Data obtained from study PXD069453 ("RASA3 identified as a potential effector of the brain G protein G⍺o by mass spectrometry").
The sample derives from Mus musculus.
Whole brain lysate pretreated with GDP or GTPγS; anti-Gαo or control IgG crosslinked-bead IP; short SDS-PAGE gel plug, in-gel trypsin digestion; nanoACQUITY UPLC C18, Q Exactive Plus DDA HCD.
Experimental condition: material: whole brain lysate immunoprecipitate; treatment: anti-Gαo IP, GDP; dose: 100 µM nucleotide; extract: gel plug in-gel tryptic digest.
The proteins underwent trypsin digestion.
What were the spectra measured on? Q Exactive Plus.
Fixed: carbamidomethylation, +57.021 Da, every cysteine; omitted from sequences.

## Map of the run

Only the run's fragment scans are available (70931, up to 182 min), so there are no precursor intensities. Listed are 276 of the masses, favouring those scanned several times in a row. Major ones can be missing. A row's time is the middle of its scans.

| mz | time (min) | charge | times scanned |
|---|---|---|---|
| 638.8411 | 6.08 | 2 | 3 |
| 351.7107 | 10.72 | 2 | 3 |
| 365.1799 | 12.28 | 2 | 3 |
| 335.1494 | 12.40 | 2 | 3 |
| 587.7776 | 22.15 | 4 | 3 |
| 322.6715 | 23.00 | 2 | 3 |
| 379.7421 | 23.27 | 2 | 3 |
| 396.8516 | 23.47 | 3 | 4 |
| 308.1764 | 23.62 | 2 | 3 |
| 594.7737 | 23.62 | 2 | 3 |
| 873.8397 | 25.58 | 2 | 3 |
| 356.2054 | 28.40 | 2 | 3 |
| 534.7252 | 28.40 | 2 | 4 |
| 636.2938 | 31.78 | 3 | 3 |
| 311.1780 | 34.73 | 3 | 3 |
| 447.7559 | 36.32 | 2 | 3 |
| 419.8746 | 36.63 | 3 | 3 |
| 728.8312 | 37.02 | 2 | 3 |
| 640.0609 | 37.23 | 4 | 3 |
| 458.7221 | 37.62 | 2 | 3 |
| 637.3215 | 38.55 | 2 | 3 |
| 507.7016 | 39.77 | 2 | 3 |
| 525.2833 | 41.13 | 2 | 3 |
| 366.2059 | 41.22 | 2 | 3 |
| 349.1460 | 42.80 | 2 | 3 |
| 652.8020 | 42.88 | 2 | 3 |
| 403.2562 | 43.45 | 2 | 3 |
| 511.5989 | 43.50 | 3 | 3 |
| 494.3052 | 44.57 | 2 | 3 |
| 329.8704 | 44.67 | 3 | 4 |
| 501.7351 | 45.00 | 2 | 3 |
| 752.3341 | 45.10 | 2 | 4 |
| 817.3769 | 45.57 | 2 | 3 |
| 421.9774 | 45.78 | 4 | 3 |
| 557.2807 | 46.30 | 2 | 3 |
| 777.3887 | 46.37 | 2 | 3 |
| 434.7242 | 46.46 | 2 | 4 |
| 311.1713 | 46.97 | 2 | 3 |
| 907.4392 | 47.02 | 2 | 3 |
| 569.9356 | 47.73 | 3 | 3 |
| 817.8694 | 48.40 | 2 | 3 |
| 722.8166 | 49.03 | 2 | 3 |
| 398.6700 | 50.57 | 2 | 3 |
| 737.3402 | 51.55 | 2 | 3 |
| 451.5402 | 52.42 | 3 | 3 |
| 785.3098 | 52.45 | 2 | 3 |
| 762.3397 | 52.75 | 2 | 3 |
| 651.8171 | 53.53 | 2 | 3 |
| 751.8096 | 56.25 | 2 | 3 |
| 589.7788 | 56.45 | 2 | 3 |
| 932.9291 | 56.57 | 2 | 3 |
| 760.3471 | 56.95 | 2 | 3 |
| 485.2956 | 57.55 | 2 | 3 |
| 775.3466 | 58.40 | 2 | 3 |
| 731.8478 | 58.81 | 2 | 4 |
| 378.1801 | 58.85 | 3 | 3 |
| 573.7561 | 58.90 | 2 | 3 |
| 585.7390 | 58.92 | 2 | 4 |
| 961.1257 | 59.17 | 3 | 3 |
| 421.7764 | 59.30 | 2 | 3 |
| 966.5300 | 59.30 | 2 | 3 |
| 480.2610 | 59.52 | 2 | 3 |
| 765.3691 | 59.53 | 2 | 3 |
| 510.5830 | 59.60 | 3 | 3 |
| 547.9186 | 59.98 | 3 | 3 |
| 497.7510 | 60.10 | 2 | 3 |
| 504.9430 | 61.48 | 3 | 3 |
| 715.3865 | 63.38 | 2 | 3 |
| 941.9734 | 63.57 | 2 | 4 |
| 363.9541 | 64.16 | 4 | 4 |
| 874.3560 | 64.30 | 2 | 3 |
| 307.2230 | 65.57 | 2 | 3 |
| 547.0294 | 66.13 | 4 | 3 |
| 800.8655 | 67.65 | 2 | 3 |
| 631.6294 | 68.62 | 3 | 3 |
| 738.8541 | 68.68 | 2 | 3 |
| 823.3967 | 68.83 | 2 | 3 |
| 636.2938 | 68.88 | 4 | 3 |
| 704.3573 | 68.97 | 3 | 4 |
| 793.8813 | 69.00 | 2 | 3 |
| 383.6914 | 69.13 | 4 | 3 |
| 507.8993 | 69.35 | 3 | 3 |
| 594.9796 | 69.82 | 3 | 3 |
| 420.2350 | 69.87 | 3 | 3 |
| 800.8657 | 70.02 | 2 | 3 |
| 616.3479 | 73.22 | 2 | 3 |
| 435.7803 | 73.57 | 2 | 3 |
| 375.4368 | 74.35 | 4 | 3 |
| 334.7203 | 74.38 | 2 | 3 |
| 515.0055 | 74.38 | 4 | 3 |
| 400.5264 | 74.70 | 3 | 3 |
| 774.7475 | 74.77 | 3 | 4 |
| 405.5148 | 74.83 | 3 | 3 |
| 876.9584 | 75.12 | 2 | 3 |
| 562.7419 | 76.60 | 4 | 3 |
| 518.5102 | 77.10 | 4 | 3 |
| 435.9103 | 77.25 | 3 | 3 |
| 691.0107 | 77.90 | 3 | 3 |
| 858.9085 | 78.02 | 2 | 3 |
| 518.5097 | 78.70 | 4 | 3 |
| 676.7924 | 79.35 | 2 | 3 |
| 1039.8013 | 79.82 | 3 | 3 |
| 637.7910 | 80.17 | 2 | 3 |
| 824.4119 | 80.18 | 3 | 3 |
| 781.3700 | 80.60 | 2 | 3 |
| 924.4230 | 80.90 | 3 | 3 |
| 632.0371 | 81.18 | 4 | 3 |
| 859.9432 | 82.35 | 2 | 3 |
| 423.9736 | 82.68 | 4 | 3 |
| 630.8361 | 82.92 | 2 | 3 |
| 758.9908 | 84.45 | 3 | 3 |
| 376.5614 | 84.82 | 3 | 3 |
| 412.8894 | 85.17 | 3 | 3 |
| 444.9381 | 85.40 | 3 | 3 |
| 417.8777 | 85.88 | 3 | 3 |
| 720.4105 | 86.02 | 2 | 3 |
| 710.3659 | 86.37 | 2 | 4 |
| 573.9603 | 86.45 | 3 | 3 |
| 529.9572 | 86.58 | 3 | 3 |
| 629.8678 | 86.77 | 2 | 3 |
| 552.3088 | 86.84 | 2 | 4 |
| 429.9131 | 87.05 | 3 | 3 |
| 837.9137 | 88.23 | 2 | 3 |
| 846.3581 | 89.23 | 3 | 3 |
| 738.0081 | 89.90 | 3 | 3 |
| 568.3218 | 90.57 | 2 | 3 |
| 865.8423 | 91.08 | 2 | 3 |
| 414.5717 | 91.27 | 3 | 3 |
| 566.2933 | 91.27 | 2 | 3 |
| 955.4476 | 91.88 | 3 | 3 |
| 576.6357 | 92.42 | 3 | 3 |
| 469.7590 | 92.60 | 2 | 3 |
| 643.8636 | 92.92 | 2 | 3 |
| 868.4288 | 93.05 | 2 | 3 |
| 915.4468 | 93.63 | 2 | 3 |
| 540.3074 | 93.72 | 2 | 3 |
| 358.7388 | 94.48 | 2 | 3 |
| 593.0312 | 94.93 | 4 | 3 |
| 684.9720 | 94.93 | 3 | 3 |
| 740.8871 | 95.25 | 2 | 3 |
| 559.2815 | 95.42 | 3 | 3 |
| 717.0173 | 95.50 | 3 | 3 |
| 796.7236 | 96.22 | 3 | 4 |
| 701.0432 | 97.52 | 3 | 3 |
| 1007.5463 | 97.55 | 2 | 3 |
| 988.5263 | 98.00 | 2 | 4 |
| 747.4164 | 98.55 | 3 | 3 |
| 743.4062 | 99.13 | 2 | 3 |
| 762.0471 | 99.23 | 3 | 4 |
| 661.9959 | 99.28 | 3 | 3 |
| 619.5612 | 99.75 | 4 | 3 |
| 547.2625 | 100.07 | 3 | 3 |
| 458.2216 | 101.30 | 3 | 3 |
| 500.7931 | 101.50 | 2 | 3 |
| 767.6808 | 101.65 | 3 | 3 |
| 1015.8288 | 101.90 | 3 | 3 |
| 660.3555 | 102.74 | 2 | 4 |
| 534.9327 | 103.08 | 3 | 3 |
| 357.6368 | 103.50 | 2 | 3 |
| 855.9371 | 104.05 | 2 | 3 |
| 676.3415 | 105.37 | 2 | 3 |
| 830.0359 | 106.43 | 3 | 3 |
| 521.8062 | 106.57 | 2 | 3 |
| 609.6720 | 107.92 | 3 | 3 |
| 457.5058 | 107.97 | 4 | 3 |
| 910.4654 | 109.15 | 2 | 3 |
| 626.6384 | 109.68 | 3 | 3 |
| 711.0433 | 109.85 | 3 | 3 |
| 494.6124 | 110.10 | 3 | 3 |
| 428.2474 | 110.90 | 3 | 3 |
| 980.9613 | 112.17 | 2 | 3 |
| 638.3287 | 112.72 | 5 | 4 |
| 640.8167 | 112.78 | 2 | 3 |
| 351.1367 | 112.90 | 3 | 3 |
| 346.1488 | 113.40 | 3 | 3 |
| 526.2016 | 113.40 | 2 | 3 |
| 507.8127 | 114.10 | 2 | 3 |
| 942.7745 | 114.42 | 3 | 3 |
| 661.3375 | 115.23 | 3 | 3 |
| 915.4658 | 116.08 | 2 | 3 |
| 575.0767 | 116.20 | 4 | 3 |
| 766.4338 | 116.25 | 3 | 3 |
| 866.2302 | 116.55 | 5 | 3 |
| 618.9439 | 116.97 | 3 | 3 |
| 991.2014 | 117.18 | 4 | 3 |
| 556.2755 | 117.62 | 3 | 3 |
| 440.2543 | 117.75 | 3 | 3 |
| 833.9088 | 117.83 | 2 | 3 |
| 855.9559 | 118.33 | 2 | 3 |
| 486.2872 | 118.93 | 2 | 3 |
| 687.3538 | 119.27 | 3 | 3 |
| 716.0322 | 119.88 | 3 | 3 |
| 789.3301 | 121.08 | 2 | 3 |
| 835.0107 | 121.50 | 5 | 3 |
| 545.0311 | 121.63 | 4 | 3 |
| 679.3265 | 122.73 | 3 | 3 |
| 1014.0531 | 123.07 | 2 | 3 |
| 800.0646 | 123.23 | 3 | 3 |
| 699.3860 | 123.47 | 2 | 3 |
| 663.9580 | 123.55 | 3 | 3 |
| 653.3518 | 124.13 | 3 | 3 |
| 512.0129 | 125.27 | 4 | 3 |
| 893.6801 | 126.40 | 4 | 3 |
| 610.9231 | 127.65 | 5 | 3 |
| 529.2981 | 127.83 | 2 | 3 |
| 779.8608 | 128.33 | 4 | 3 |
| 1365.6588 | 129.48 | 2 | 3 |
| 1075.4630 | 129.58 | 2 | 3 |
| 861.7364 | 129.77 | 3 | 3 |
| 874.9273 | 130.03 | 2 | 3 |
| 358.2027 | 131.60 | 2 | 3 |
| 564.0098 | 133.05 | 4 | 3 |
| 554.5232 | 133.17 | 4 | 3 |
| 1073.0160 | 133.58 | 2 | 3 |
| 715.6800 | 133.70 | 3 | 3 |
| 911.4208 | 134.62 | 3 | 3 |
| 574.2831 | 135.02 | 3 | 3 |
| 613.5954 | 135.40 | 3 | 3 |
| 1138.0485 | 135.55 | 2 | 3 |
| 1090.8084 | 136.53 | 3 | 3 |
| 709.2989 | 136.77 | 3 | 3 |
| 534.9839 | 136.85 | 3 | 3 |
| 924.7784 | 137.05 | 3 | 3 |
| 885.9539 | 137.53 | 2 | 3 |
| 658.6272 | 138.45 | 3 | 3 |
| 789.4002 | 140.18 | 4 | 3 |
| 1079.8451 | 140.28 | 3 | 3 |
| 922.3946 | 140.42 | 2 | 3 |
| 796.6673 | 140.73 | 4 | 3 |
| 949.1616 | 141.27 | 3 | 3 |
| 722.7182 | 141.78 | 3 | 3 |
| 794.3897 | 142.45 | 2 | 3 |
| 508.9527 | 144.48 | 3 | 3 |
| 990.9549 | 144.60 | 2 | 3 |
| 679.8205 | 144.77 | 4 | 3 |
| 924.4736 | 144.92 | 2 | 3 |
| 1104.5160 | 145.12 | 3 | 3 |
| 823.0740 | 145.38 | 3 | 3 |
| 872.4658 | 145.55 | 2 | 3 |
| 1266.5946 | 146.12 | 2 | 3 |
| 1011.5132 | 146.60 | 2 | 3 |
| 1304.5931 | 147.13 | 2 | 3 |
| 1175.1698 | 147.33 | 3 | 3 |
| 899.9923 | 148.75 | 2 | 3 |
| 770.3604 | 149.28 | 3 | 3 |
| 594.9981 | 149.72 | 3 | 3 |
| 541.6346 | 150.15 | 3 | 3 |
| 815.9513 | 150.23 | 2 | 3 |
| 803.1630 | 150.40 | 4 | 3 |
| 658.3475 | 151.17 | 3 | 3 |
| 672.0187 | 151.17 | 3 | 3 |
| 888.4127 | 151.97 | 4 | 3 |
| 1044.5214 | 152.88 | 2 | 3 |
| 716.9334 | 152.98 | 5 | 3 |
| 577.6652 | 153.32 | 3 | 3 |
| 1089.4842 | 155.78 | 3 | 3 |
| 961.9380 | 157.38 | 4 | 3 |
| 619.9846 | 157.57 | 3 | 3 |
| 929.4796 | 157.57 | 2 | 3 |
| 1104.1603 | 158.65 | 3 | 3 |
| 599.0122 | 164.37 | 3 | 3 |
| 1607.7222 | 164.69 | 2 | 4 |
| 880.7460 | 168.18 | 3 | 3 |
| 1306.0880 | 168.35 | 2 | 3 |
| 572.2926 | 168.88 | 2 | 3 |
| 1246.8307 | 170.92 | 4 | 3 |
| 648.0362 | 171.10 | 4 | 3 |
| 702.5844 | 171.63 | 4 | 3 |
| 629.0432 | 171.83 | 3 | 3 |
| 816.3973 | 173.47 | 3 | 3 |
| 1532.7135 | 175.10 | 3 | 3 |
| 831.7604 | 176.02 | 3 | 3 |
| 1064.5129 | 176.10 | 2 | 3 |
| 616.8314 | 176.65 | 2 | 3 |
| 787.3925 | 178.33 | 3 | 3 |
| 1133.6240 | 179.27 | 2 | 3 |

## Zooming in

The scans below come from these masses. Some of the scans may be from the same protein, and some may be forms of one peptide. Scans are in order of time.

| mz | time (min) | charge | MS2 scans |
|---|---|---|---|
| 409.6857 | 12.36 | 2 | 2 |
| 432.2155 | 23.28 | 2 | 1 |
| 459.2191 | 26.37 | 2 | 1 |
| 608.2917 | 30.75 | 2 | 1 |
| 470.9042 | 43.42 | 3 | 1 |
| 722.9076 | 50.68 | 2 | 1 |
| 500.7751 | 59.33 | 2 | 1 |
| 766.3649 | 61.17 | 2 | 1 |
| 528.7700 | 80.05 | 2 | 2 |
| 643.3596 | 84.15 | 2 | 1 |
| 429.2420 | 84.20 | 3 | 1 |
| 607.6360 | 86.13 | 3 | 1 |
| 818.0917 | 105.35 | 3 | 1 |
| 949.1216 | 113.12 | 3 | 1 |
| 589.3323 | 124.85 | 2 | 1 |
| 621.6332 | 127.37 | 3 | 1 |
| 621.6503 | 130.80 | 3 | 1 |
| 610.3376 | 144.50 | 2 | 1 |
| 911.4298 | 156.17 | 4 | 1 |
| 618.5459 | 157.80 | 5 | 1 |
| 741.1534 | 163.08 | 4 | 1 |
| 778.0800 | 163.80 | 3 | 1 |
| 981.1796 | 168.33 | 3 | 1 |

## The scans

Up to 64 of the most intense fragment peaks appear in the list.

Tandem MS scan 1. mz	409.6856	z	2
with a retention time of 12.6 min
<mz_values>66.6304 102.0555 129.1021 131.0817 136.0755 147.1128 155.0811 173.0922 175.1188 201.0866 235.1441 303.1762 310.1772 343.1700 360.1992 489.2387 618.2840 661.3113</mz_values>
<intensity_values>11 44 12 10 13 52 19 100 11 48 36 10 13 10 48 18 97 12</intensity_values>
Candidate: AEEEGGAR
Posterior probability: 0.98
Alternative assignments: nothing close
Annotation:
ion	m/z
y1+	175.1188
y3+	303.1762
y4+	360.1992
y5+	489.2387
y6+	618.2840
b2+	201.0866
y4-NH3+	343.1700
a2+	173.0922
immonium E	102.0555

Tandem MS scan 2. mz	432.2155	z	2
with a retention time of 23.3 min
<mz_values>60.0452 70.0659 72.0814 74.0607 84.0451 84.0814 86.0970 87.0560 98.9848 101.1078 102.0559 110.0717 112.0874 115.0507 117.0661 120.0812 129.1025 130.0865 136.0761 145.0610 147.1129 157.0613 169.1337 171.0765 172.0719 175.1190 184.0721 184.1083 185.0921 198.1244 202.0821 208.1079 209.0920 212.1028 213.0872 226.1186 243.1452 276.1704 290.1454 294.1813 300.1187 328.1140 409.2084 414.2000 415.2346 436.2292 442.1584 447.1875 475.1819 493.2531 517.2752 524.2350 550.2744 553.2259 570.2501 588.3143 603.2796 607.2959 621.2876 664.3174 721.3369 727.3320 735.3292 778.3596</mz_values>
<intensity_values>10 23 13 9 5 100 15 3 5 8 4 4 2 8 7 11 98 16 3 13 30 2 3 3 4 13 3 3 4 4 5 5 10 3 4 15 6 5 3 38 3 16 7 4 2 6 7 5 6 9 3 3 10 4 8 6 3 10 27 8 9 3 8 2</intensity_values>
Candidate: KNPDDFK
Posterior probability: 0.99
Alternative assignments: nothing close
Annotation:
ion	m/z
y1+	147.1129
y2+	294.1813
y3+	409.2084
y4+	524.2350
y5+	621.2876
y6+	735.3292
b2+	243.1452
b5+	570.2501
y1-H2O+	129.1025
y1-NH3+	130.0865
y2-H2O+	276.1704
y5-H2O+	603.2796
b2-NH3+	226.1186
b5-NH3+	553.2259
a1+	101.1078
internal-PDD	328.1140
internal-NPDD	442.1584
internal-PDDF	475.1819
immonium P	70.0659
immonium K-NH3	84.0814
immonium N	87.0560
immonium F	120.0812

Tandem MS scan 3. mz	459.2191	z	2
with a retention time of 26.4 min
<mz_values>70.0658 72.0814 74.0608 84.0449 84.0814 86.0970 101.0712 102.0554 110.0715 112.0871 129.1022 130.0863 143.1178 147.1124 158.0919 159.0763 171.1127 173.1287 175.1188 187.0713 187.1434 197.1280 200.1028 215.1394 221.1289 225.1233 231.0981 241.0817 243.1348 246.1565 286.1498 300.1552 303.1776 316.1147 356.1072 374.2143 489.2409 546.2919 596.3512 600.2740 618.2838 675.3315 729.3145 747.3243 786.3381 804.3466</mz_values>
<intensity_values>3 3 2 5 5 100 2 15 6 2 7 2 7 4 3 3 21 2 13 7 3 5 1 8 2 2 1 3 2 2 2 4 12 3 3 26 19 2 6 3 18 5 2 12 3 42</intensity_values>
Candidate: LGEEDAGAR
Posterior probability: 0.99
Alternative assignments: nothing close
Annotation:
ion	m/z
y1+	175.1188
y2+	246.1565
y3+	303.1776
y4+	374.2143
y5+	489.2409
y6+	618.2838
y7+	747.3243
y8+	804.3466
b2+	171.1127
b3+	300.1552
y1-NH3+	158.0919
y3-NH3+	286.1498
y6-H2O+	600.2740
y7-H2O+	729.3145
y8-H2O+	786.3381
a2+	143.1178
internal-GE-CO	159.0763
internal-GE	187.0713
internal-AGA	200.1028
internal-GEE	316.1147
immonium E-H2O	84.0449
immonium L/I	86.0970
immonium E	102.0554
immonium R-NH3	112.0871

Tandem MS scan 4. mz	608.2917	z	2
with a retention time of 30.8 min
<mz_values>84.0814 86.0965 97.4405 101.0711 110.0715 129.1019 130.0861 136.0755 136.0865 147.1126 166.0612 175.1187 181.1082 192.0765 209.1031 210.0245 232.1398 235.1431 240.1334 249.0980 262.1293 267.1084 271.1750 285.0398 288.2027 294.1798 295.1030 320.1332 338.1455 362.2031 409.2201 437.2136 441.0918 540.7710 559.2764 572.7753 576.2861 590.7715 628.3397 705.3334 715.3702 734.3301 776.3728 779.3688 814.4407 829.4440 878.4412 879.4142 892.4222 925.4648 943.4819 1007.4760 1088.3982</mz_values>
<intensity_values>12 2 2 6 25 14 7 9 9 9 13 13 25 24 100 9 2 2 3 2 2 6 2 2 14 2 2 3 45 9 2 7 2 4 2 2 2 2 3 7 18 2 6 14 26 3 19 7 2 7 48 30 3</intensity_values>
Candidate: AHEVSM(ox)QELR
Posterior probability: 0.99
Alternative assignments: nothing close
Annotation:
ion	m/z
y1+	175.1187
y2+	288.2027
y6+	779.3688
y7+	878.4412
y8+	1007.4760
y9++	572.7753
b2+	209.1031
b3+	338.1455
b4+	437.2136
y2-NH3+	271.1750
y5-CH4SO+	628.3397
y6-CH4SO+	715.3702
y7-CH4SO+	814.4407
y8-CH4SO+	943.4819
y9-CH4SO++	540.7710
b3-H2O+	320.1332
a2+	181.1082
a4+	409.2201
internal-HE-H2O	249.0980
internal-HE	267.1084
immonium L/I	86.0965
immonium Q	101.0711
immonium H	110.0715

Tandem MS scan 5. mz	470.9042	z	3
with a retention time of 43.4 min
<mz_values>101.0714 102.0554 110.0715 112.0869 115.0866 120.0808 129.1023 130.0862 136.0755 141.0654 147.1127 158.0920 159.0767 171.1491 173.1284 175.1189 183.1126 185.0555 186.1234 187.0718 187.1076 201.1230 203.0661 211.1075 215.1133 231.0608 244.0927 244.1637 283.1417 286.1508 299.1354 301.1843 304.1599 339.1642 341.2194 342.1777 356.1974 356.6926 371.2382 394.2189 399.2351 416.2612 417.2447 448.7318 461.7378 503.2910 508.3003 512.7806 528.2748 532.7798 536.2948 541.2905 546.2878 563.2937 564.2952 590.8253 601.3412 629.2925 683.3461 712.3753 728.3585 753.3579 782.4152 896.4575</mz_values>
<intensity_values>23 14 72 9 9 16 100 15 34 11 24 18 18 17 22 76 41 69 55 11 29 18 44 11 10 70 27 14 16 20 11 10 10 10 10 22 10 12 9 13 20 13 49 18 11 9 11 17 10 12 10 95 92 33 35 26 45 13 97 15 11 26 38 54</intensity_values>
Candidate: DDVGKNVHELER
Posterior probability: 0.99
Alternative assignments: nothing close
Annotation:
ion	m/z
y1+	175.1189
y2+	304.1599
y3+	417.2447
y4+	546.2878
y5+	683.3461
y5++	342.1777
y6+	782.4152
y7+	896.4575
y7++	448.7318
y8++	512.7806
y9++	541.2905
y10++	590.8253
y10+++	394.2189
b2+	231.0608
b6+	629.2925
b7+	728.3585
y1-NH3+	158.0920
y2-H2O+	286.1508
y3-H2O+	399.2351
y4-H2O+	528.2748
y9-NH3++	532.7798
a2+	203.0661
internal-GK	186.1234
immonium E	102.0554
immonium H	110.0715
immonium R-NH3	112.0869

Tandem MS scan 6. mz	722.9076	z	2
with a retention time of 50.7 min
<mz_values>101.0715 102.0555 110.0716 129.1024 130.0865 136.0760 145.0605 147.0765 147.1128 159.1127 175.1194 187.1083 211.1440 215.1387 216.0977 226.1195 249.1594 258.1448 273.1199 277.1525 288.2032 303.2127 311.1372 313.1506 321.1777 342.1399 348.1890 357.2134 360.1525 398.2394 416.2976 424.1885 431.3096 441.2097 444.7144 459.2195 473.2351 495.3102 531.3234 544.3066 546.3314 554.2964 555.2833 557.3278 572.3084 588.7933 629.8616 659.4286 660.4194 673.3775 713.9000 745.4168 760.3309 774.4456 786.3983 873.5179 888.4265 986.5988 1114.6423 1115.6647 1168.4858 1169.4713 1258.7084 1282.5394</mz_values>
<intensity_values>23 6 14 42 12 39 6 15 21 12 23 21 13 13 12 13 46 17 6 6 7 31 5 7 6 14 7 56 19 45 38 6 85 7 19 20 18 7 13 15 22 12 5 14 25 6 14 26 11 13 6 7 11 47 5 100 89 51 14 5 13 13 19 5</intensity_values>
Candidate: VSGSQIVDIDKRK
Posterior probability: 0.99
Alternative assignments: nothing close
Annotation:
ion	m/z
y1+	147.1128
y2+	303.2127
y3+	431.3096
y4+	546.3314
y5+	659.4286
y6+	774.4456
y7+	873.5179
y8+	986.5988
y9+	1114.6423
y11+	1258.7084
y11++	629.8616
y12++	673.3775
b2+	187.1083
b5+	459.2195
b6+	572.3084
b8+	786.3983
y1-H2O+	129.1024
y1-NH3+	130.0865
b3-H2O+	226.1195
b4-H2O+	313.1506
b5-H2O+	441.2097
b6-H2O+	554.2964
b6-NH3+	555.2833
a2+	159.1127
a6+	544.3066
precursor-H2O++	713.9000
internal-SG	145.0605
internal-SQ	216.0977
internal-GSQ	273.1199
internal-IDK	357.2134
internal-SGSQ	360.1525
immonium Q	101.0715

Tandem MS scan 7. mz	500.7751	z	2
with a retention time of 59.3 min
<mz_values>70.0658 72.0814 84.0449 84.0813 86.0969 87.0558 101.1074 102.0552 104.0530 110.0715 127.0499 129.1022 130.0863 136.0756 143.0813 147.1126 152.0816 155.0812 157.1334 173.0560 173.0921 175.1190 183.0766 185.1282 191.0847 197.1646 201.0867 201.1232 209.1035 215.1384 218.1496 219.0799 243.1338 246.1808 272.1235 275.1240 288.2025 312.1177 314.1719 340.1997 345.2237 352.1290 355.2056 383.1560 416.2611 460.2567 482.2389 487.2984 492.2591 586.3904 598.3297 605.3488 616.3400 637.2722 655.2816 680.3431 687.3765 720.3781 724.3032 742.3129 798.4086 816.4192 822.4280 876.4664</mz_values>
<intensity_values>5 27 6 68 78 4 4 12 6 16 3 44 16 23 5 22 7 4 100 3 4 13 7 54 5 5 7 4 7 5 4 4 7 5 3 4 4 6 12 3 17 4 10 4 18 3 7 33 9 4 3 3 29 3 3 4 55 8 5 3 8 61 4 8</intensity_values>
Candidate: ALEAEAAGLR
Posterior probability: 0.99
Alternative assignments: nothing close
Annotation:
ion	m/z
y1+	175.1190
y2+	288.2025
y3+	345.2237
y4+	416.2611
y5+	487.2984
y6+	616.3400
y7+	687.3765
y8+	816.4192
b2+	185.1282
b3+	314.1719
y6-H2O+	598.3297
y8-H2O+	798.4086
a2+	157.1334
precursor-NH3++	492.2591
internal-AA	143.0813
internal-EA-CO	173.0921
internal-EA-H2O	183.0766
internal-EA	201.0867
internal-LE-CO	215.1384
internal-LE	243.1338
internal-AEA	272.1235
immonium E-H2O	84.0449
immonium L/I	86.0969
immonium E	102.0552

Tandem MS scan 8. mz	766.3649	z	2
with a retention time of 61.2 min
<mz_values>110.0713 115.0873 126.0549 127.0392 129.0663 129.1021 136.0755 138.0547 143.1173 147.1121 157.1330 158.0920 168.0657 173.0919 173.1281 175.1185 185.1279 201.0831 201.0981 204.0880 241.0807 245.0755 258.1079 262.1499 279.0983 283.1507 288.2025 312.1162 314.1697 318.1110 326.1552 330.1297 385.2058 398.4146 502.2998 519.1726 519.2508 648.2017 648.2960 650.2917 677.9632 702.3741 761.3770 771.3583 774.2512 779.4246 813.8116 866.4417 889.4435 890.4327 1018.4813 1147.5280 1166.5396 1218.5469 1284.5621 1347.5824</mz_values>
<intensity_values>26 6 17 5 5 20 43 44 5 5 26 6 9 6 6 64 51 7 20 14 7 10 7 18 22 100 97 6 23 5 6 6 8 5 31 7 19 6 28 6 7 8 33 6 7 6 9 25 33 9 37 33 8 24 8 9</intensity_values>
Candidate: LAQ(deam)AEEQLEQESR
Posterior probability: 0.99
Alternative assignments: nothing close
Annotation:
ion	m/z
y1+	175.1185
y2+	262.1499
y4+	519.2508
y5+	648.2960
y6+	761.3770
y7+	889.4435
y8+	1018.4813
y9+	1147.5280
y10+	1218.5469
y11+	1347.5824
b2+	185.1279
b3+	314.1697
b4+	385.2058
b7+	771.3583
y1-NH3+	158.0920
b8-H2O+	866.4417
a2+	157.1330
internal-EQ	258.1079
internal-Q(deam)AE-H2O	312.1162
internal-Q(deam)AE	330.1297

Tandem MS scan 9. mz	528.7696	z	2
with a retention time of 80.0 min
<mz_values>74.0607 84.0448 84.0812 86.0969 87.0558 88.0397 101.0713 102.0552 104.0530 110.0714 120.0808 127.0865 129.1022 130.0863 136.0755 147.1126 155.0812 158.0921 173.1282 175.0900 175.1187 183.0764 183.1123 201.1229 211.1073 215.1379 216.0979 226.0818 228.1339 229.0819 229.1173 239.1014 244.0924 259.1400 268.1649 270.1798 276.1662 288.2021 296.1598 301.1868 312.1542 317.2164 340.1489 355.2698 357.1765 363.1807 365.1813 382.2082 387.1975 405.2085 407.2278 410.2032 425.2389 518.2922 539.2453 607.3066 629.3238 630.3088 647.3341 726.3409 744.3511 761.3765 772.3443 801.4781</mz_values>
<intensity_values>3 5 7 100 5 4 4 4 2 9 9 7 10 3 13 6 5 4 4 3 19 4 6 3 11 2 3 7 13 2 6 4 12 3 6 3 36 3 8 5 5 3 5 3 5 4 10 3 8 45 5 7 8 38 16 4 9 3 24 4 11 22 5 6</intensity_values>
Candidate: (pyro)-QALNEIETR
Posterior probability: 0.99
Alternative assignments: nothing close
Annotation:
ion	m/z
y1+	175.1187
y2+	276.1662
y3+	405.2085
y4+	518.2922
y5+	647.3341
y6+	761.3765
b2+	183.0764
b3+	296.1598
b4+	410.2032
b5+	539.2453
y1-NH3+	158.0921
y2-NH3+	259.1400
y3-H2O+	387.1975
y5-H2O+	629.3238
y5-NH3+	630.3088
y6-NH3+	744.3511
a1+	84.0448
a2+	155.0812
a3+	268.1649
a4+	382.2082
internal-NE-CO	216.0979
internal-NE-H2O	226.0818
internal-LN	228.1339
internal-NE	244.0924
internal-LNE	357.1765
immonium T	74.0607
immonium L/I	86.0969
immonium N	87.0558
immonium Q	101.0713
immonium E	102.0552

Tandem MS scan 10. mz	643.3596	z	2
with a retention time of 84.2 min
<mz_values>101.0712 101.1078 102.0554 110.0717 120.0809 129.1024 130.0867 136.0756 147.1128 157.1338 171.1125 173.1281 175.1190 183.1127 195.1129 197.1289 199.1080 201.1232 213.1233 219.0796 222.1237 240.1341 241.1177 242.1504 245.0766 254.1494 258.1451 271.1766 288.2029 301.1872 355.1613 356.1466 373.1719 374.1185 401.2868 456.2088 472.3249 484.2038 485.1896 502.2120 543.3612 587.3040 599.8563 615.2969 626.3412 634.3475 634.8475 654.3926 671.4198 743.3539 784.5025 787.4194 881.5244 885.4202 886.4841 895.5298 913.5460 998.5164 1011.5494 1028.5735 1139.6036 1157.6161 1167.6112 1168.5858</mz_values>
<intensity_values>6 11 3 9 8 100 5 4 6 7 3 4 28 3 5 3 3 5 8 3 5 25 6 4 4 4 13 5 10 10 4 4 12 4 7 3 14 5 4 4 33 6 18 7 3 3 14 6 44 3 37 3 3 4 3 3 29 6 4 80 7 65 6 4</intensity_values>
Candidate: KEDELQAALLR
Posterior probability: 0.99
Alternative assignments: nothing close
Annotation:
ion	m/z
y1+	175.1190
y2+	288.2029
y3+	401.2868
y4+	472.3249
y5+	543.3612
y6+	671.4198
y7+	784.5025
y8+	913.5460
y9+	1028.5735
y10+	1157.6161
b2+	258.1451
b3+	373.1719
b4+	502.2120
b5+	615.2969
b6+	743.3539
b9+	998.5164
y2-NH3+	271.1766
y6-NH3+	654.3926
y8-H2O+	895.5298
y9-NH3+	1011.5494
y10-H2O+	1139.6036
b2-H2O+	240.1341
b2-NH3+	241.1177
b3-H2O+	355.1613
b3-NH3+	356.1466
b4-H2O+	484.2038
b4-NH3+	485.1896
a1+	101.1078
a5+	587.3040
precursor-H2O++	634.3475
precursor-NH3++	634.8475
internal-LQ	242.1504
internal-ED	245.0766
internal-EDE	374.1185
immonium Q	101.0712
immonium E	102.0554

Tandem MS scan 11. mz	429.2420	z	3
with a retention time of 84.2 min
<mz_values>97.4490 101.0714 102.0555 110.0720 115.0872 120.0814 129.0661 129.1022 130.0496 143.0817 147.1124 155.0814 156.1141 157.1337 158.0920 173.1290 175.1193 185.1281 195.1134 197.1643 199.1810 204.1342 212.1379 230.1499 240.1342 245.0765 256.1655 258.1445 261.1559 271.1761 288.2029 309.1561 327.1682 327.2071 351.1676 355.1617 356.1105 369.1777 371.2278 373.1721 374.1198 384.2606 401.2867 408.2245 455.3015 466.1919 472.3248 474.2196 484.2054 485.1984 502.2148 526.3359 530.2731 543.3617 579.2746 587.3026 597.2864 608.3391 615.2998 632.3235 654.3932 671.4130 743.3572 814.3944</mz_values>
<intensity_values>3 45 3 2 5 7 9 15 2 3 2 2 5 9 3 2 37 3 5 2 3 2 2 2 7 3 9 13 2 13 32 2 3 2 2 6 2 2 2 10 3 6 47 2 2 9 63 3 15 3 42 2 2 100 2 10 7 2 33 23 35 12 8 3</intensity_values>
Same neutral mass as scan 10, in a different charge state and at about the same time. Shared peaks include that scan's b4+, b5+, b6+, y1+, y2+, y3+, y4+ and y5+.
Candidate: KEDELQAALLR
Posterior probability: 0.99
Alternative assignments: nothing close
Annotation:
ion	m/z
y1+	175.1193
y2+	288.2029
y3+	401.2867
y4+	472.3248
y5+	543.3617
b2+	258.1445
b3+	373.1721
b4+	502.2148
b5+	615.2998
b6+	743.3572
b7+	814.3944
y1-NH3+	158.0920
y2-NH3+	271.1761
y3-NH3+	384.2606
y4-NH3+	455.3015
y5-NH3+	526.3359
y6-NH3+	654.3932
b2-H2O+	240.1342
b3-H2O+	355.1617
b4-H2O+	484.2054
b5-H2O+	597.2864
a2+	230.1499
a4+	474.2196
a5+	587.3026
internal-AA-CO	115.0872
internal-AA	143.0817
internal-AL-CO	157.1337
internal-AL	185.1281
internal-ED	245.0765
internal-AAL	256.1655
internal-EDE-H2O	356.1105
internal-EDE	374.1198
immonium Q	101.0714
immonium E	102.0555

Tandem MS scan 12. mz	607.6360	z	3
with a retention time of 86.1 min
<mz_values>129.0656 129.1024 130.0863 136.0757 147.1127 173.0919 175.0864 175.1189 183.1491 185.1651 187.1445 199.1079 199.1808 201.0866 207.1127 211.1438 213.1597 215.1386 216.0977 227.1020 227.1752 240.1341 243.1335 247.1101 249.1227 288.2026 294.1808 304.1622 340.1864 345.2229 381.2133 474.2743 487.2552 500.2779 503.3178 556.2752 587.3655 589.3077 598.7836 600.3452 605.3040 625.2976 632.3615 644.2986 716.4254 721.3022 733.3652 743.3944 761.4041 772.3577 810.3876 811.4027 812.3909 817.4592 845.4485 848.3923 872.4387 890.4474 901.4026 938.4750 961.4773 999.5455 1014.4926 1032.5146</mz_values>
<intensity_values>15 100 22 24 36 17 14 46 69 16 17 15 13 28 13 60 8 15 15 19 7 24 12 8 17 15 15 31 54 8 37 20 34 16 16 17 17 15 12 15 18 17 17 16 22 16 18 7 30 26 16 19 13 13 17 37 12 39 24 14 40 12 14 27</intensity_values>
Candidate: (+26)-LAEFSSQAAEEEEKVK
Posterior probability: 0.90
Alternative assignments: nothing close
Annotation:
ion	m/z
y1+	147.1127
y4+	503.3178
y5+	632.3615
y6+	761.4041
y7+	890.4474
y8+	961.4773
y9+	1032.5146
b2+	211.1438
b3+	340.1864
b4+	487.2552
y1-H2O+	129.1024
y1-NH3+	130.0863
y6-H2O+	743.3944
y7-H2O+	872.4387
b5-H2O+	556.2752
b7-NH3+	772.3577
a2+	183.1491

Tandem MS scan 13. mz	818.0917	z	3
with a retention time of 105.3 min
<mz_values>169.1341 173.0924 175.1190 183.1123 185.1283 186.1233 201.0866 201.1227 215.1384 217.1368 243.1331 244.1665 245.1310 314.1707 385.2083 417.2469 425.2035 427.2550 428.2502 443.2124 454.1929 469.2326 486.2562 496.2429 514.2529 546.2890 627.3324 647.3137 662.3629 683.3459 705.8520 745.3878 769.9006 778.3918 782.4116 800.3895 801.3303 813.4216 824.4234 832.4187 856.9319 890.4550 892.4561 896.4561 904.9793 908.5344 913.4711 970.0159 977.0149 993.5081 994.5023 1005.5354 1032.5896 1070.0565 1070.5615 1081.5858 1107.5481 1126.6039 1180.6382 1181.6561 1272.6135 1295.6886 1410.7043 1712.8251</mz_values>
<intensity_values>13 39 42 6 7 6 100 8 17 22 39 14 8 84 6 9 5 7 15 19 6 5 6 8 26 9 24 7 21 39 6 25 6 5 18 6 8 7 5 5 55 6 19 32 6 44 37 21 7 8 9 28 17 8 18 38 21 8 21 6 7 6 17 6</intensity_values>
Against scan 5, the neutral mass is about 1041.56 Da heavier. Recurring here: that scan's y1+, y3+, y4+, y5+, y6+ and y7+. Shifted by that mass: scan 5's b2+ to 1272.6135 (b12+ here).
Candidate: AELEALLSSKDDVGKNVHELER
Posterior probability: 0.99
Alternative assignments: nothing close
Annotation:
ion	m/z
y1+	175.1190
y3+	417.2469
y4+	546.2890
y5+	683.3459
y6+	782.4116
y7+	896.4561
y9+	1081.5858
y10+	1180.6382
y11+	1295.6886
y12+	1410.7043
y12++	705.8520
y13++	769.9006
y14++	813.4216
y15++	856.9319
y16++	913.4711
y17++	970.0159
y18++	1005.5354
y19++	1070.0565
y20++	1126.6039
b2+	201.0866
b3+	314.1707
b4+	443.2124
b5+	514.2529
b6+	627.3324
b12+	1272.6135
b4-H2O+	425.2035
b5-H2O+	496.2429
a2+	173.0924
a5+	486.2562
internal-LS-H2O	183.1123
internal-AL	185.1283
internal-GK	186.1233
internal-LS	201.1227
internal-EL-CO	215.1384
internal-EL	243.1331
internal-LEAL	427.2550
y19++ isotope	1070.5615

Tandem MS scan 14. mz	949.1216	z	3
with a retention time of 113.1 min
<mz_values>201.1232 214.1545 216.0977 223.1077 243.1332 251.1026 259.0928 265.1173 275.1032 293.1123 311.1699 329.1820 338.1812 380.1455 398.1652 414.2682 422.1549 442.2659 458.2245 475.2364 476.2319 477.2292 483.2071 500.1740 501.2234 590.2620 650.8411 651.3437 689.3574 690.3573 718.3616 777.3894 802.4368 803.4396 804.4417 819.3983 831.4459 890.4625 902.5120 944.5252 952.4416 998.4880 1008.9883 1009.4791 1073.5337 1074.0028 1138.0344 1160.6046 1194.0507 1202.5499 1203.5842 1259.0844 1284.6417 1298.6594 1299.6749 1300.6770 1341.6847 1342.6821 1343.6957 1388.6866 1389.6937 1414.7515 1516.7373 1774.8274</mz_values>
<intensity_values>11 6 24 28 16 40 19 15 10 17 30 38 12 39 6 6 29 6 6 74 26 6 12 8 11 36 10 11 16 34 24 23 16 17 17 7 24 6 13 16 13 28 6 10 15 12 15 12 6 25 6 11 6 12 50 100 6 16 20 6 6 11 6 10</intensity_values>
Candidate: LSQLEEELEEEQNNSELLKDHYR
Posterior probability: 0.99
Alternative assignments: nothing close
Annotation:
ion	m/z
y2+	338.1812
y3+	475.2364
y4+	590.2620
y5+	718.3616
y6+	831.4459
y7+	944.5252
y9+	1160.6046
y11+	1388.6866
y12+	1516.7373
y14+	1774.8274
y15++	952.4416
y16++	1008.9883
y18++	1138.0344
y19++	1202.5499
y20++	1259.0844
b2+	201.1232
b3+	329.1820
b4+	442.2659
y19-NH3++	1194.0507
b3-H2O+	311.1699
a4+	414.2682
internal-SQLE	458.2245
y11+ isotope	1389.6937

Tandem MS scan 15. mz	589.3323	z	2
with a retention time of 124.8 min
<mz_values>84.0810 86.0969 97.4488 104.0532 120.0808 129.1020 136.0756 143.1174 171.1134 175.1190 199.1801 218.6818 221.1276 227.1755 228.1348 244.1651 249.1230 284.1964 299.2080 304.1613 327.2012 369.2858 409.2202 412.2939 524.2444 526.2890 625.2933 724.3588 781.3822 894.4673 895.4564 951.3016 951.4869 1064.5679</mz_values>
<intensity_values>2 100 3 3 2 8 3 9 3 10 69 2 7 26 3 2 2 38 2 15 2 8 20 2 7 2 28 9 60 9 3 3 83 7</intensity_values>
Candidate: LLGLGVTDFSR
Posterior probability: 0.99
Alternative assignments: nothing close
Annotation:
ion	m/z
y1+	175.1190
y3+	409.2202
y4+	524.2444
y5+	625.2933
y6+	724.3588
y7+	781.3822
y8+	894.4673
y9+	951.4869
y10+	1064.5679
b2+	227.1755
b3+	284.1964
a2+	199.1801
internal-LG-CO	143.1174
internal-LG	171.1134
internal-GLG	228.1348
internal-GLGV	327.2012
immonium L/I	86.0969
immonium F	120.0808

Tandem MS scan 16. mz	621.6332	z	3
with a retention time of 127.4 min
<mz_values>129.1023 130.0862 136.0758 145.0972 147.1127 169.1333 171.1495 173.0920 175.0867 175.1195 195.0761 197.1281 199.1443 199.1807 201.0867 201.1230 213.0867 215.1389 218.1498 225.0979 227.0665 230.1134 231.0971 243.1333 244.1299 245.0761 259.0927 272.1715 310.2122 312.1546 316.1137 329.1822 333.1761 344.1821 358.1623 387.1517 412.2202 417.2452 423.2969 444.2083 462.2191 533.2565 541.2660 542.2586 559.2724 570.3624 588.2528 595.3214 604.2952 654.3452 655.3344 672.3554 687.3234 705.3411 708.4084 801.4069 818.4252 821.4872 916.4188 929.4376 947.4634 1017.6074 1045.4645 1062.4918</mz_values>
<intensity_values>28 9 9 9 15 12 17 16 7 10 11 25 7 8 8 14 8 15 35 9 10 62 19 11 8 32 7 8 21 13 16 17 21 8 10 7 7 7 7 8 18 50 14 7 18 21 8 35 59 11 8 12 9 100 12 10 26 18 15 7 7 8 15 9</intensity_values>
Candidate: TQVTELEDELTAAEDAK
Posterior probability: 0.99
Alternative assignments: nothing close
Annotation:
ion	m/z
y1+	147.1127
y2+	218.1498
y3+	333.1761
y4+	462.2191
y5+	533.2565
y6+	604.2952
y7+	705.3411
y8+	818.4252
y9+	947.4634
y10+	1062.4918
b2+	230.1134
b3+	329.1822
b5+	559.2724
b6+	672.3554
b8+	916.4188
b9+	1045.4645
y1-H2O+	129.1023
y1-NH3+	130.0862
y2-NH3+	201.1230
y4-H2O+	444.2083
b2-NH3+	213.0867
b3-NH3+	312.1546
b4-H2O+	412.2202
b5-H2O+	541.2660
b6-H2O+	654.3452
b6-NH3+	655.3344
internal-TA-CO	145.0972
internal-TA	173.0920
internal-LT-H2O	197.1281
internal-AE	201.0867
internal-LT	215.1389
internal-ED-H2O	227.0665
internal-TE	231.0971
internal-EL	243.1333
internal-TAA	244.1299
internal-ED	245.0761
internal-AED	316.1137
internal-TEL	344.1821
internal-LED	358.1623
internal-AAED	387.1517

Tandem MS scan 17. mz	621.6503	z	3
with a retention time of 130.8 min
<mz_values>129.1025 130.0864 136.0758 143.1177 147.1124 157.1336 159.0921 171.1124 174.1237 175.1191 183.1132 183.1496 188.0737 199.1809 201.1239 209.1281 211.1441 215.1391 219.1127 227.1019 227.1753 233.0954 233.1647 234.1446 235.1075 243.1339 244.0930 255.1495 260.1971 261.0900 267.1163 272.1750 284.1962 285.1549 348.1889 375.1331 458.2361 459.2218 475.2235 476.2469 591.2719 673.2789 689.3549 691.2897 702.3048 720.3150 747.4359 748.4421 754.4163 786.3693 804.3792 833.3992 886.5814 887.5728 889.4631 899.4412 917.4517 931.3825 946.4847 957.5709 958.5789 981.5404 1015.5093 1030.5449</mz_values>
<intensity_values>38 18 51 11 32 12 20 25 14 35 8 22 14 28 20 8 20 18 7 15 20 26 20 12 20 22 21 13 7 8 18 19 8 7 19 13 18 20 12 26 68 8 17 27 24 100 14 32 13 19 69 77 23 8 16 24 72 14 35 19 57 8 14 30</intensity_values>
Candidate: (ac)-KFEEDLLLLEDQNSK
Posterior probability: 0.80
Alternative assignments: anything else (0.20)
Annotation:
ion	m/z
y1+	147.1124
y2+	234.1446
y3+	348.1889
y4+	476.2469
y5+	591.2719
y6+	720.3150
y7+	833.3992
y8+	946.4847
b1+	171.1124
b5+	691.2897
b6+	804.3792
b7+	917.4517
b8+	1030.5449
y1-H2O+	129.1025
y1-NH3+	130.0864
y4-H2O+	458.2361
y4-NH3+	459.2218
y6-H2O+	702.3048
b5-H2O+	673.2789
b6-H2O+	786.3693
b7-H2O+	899.4412
a1+	143.1177
a7+	889.4631
internal-LL-CO	199.1809
internal-LE-CO	215.1391
internal-LL	227.1753
internal-LE	243.1339
internal-DQ	244.0930

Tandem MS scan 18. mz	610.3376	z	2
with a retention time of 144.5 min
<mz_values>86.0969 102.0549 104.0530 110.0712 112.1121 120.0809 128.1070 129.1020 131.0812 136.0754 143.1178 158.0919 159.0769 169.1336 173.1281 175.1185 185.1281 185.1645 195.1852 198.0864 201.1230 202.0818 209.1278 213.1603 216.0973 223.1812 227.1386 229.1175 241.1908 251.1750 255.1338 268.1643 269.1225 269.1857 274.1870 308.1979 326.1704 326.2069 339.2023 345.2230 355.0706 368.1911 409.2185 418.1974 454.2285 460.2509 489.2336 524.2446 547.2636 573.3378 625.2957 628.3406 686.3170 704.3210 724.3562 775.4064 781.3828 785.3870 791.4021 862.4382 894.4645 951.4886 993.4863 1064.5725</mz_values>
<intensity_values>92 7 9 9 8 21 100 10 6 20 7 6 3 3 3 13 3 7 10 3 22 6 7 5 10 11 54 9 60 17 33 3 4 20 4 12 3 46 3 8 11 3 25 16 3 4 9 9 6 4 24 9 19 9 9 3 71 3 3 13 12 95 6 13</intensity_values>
Compared with scan 15, this peptide measures about 42.01 Da heavier. The peaks in common include that scan's y3+, y4+, y5+, y6+, y7+, y8+, y9+ and y10+. Shifted by that mass: that scan's b2+ to 269.1857, b3+ to 326.2069.
Candidate: (ac)-LLGLGVTDFSR
Posterior probability: 0.85
Alternative assignments: anything else (0.15)
Annotation:
ion	m/z
y1+	175.1185
y3+	409.2185
y4+	524.2446
y5+	625.2957
y6+	724.3562
y7+	781.3828
y8+	894.4645
y9+	951.4886
y10+	1064.5725
b2+	269.1857
b3+	326.2069
y1-NH3+	158.0919
b2-H2O+	251.1750
b3-H2O+	308.1979
a1+	128.1070
a2+	241.1908
internal-VT-CO	173.1281
internal-VT	201.1230
immonium L/I	86.0969
immonium F	120.0809

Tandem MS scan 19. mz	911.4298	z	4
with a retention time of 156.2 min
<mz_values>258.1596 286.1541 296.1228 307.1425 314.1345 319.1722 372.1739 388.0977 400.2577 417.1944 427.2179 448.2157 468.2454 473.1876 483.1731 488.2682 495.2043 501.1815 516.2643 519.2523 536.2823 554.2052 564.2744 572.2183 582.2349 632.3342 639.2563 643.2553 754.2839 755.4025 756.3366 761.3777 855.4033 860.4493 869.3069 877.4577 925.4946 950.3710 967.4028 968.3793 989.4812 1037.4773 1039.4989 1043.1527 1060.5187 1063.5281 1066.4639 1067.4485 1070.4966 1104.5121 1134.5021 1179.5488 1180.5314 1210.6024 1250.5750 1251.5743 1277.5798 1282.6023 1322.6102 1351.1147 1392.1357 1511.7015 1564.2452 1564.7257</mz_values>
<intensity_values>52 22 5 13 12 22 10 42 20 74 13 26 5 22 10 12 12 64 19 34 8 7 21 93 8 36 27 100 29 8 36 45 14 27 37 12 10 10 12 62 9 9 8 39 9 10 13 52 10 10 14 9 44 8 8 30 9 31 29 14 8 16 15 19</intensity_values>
Candidate: MVWVPSELHGFEAAALRDEGEEEAEVELAESGR
Posterior probability: 0.90
Alternative assignments: nothing close
Annotation:
ion	m/z
y3+	319.1722
y4+	448.2157
y5+	519.2523
y6+	632.3342
y7+	761.3777
y8+	860.4493
y9+	989.4812
y10+	1060.5187
y22++	1180.5314
y24++	1282.6023
y24+++	855.4033
y25++	1351.1147
y29++	1564.2452
y29+++	1043.1527
b3+	417.1944
b4+	516.2643
b25++	1392.1357
a4+	488.2682
internal-PSE-H2O	296.1228
internal-PSE	314.1345
internal-PSEL	427.2179
internal-PSELH	564.2744

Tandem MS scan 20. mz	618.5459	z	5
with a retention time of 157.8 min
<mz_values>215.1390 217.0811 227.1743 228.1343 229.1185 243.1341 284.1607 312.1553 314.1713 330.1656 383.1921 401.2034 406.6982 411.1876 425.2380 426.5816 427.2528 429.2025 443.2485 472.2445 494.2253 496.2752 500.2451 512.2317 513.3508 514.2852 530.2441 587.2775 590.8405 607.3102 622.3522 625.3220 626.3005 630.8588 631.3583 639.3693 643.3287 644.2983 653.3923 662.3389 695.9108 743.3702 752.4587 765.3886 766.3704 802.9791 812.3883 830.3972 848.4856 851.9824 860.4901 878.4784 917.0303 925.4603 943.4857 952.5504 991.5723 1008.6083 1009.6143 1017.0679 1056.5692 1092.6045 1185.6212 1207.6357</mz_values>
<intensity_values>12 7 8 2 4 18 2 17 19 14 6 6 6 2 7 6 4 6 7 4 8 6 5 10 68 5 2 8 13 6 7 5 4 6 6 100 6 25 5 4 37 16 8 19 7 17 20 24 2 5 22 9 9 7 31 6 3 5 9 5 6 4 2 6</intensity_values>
Candidate: KEGNASGVSLLEALDTILPPTRPTDKPLR
Posterior probability: 0.99
Alternative assignments: nothing close
Annotation:
ion	m/z
y4+	513.3508
y10++	590.8405
y11++	639.3693
y11+++	426.5816
y12++	695.9108
y13++	752.4587
y14++	802.9791
y15++	860.4901
y16++	917.0303
y17++	952.5504
y18++	1017.0679
b5+	500.2451
b6+	587.2775
b7+	644.2983
b8+	743.3702
b9+	830.3972
b10+	943.4857
b10++	472.2445
b11+	1056.5692
b12+	1185.6212
y11-NH3++	630.8588
y15-NH3++	851.9824
b9-H2O+	812.3883
b9-H2O++	406.6982
internal-TI	215.1390
internal-DT	217.0811
internal-LL	227.1743
internal-LD	229.1185
internal-LE	243.1341
internal-LDT-H2O	312.1553
internal-LEA	314.1713
internal-LDT	330.1656
internal-ALDT	401.2034
internal-LLEA	427.2528
internal-SLLE	443.2485
y11-NH3++ isotope	631.3583

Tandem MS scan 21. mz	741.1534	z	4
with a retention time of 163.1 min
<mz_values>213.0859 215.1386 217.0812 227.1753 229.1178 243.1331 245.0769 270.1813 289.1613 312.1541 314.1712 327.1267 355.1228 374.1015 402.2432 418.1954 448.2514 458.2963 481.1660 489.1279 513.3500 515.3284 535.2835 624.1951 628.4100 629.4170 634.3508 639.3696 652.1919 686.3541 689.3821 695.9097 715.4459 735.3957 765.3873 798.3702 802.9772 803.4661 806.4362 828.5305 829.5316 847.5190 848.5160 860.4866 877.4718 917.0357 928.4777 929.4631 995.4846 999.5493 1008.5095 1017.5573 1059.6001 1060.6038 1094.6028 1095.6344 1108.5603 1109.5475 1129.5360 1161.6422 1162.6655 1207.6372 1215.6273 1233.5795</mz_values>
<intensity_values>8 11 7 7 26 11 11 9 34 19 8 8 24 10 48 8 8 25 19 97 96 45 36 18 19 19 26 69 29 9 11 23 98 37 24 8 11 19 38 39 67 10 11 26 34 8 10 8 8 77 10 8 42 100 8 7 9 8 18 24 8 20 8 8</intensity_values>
Against scan 20, this peptide measures about 127.11 Da lighter. Shared peaks include that scan's y4+, y11++, y12++, y14++, y15++ and y16++. Moved by the same mass: scan 20's b11+ to 929.4631 (b10+ here).
Candidate: EGN(deam)ASGVSLLEALDTILPPTRPTDKPLR
Posterior probability: 0.80
Alternative assignments: anything else (0.20)
Annotation:
ion	m/z
y4+	513.3500
y11++	639.3696
y12++	695.9097
y14++	802.9772
y15++	860.4866
y16++	917.0357
b10+	929.4631
b12+	1129.5360
y10-H2O+	1162.6655
b4-H2O+	355.1228
b9-H2O+	798.3702

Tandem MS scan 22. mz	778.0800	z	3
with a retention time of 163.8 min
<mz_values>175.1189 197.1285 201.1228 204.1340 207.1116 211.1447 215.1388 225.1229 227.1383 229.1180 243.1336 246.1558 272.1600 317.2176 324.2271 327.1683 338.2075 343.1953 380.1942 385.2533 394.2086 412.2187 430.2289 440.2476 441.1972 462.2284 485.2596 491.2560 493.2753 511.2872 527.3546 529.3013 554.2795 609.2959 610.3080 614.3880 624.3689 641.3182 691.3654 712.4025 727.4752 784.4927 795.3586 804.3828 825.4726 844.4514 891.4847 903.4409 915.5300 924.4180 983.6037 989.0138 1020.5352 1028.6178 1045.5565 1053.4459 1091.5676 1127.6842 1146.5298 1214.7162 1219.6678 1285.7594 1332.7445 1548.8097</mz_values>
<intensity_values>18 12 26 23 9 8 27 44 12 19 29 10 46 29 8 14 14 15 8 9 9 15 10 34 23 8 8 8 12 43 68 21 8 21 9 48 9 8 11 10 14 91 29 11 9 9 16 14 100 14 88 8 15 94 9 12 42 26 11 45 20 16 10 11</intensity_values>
Candidate: (ac)-LSLEAEVSELKAELSSLQTSR
Posterior probability: 0.90
Alternative assignments: nothing close
Annotation:
ion	m/z
y1+	175.1189
y4+	491.2560
y6+	691.3654
y8+	891.4847
y9+	1020.5352
y10+	1091.5676
y11+	1219.6678
y12+	1332.7445
y14+	1548.8097
y18++	989.0138
y19++	1045.5565
b2+	243.1336
b4+	485.2596
b2-H2O+	225.1229
b3-H2O+	338.2075
a2+	215.1388

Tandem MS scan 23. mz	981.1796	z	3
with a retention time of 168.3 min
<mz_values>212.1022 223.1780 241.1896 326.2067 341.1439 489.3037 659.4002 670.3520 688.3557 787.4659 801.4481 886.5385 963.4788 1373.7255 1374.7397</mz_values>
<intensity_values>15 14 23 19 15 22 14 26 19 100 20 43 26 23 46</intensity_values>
Candidate: (ac)-LLGFGSALLDNVDPNPENFVGAGIIQTK
Posterior probability: 0.40
Alternative assignments: anything else (0.60)
Annotation:
ion	m/z
y4+	489.3037
y6+	659.4002
y8+	787.4659
y9+	886.5385
y13+	1373.7255
b3+	326.2067
b7+	688.3557
b8+	801.4481
b7-H2O+	670.3520
a2+	241.1896
internal-PN	212.1022
internal-NPE	341.1439

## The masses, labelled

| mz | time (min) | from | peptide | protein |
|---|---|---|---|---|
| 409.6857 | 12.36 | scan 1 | AEEEGGAR | Myh14 |
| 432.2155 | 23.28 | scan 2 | KNPDDFK | Ap2a1 |
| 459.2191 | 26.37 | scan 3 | LGEEDAGAR | Myh14 |
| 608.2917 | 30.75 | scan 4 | AHEVSM(ox)QELR | Myh14 |
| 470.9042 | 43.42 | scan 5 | DDVGKNVHELER | Myh14 |
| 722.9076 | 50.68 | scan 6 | VSGSQIVDIDKRK | Gabarapl2 |
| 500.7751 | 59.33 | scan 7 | ALEAEAAGLR | Myh14 |
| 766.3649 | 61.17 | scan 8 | LAQ(deam)AEEQLEQESR | Myh14 |
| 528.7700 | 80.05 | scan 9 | (pyro)-QALNEIETR | Stx1b |
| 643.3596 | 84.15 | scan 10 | KEDELQAALLR | Myh14 |
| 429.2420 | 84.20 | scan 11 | KEDELQAALLR | Myh14 |
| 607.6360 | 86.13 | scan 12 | (+26)-LAEFSSQAAEEEEKVK | Myh14 |
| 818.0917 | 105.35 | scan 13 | AELEALLSSKDDVGKNVHELER | Myh14 |
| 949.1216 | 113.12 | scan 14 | LSQLEEELEEEQNNSELLKDHYR | Myh14 |
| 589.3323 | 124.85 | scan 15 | LLGLGVTDFSR | Myh14 |
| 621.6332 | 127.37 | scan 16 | TQVTELEDELTAAEDAK | Myh14 |
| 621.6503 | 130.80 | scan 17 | (ac)-KFEEDLLLLEDQNSK (uncertain) | Myh14, if the peptide is right |
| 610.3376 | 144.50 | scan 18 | (ac)-LLGLGVTDFSR | Myh14 |
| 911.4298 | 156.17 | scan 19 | MVWVPSELHGFEAAALRDEGEEEAEVELAESGR | Myh14 |
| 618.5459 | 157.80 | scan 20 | KEGNASGVSLLEALDTILPPTRPTDKPLR | Eef1a2 |
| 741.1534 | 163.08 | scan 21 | EGN(deam)ASGVSLLEALDTILPPTRPTDKPLR (uncertain) | Eef1a2, if the peptide is right |
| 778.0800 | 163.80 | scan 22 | (ac)-LSLEAEVSELKAELSSLQTSR | Myh14 |
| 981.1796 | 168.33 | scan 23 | (ac)-LLGFGSALLDNVDPNPENFVGAGIIQTK (only a guess) | Ap2a1, if the peptide is right |

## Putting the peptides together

- Scans 1, 3, 4, 5, 7, 8, 10, 11, 12, 13, 14, 15, 16, 18, 19 and 22: 14 peptides of Myosin-14 (Myh14, Q6URW6). These scans cover residues 51-83, 407-417, 1029-1044, 1109-1127, 1210-1219, 1248-1268, 1361-1370, 1532-1553, 1567-1583, 1759-1781, 1822-1830 and 1844-1856 of its 2000 residues. Scan 17 may belong here too.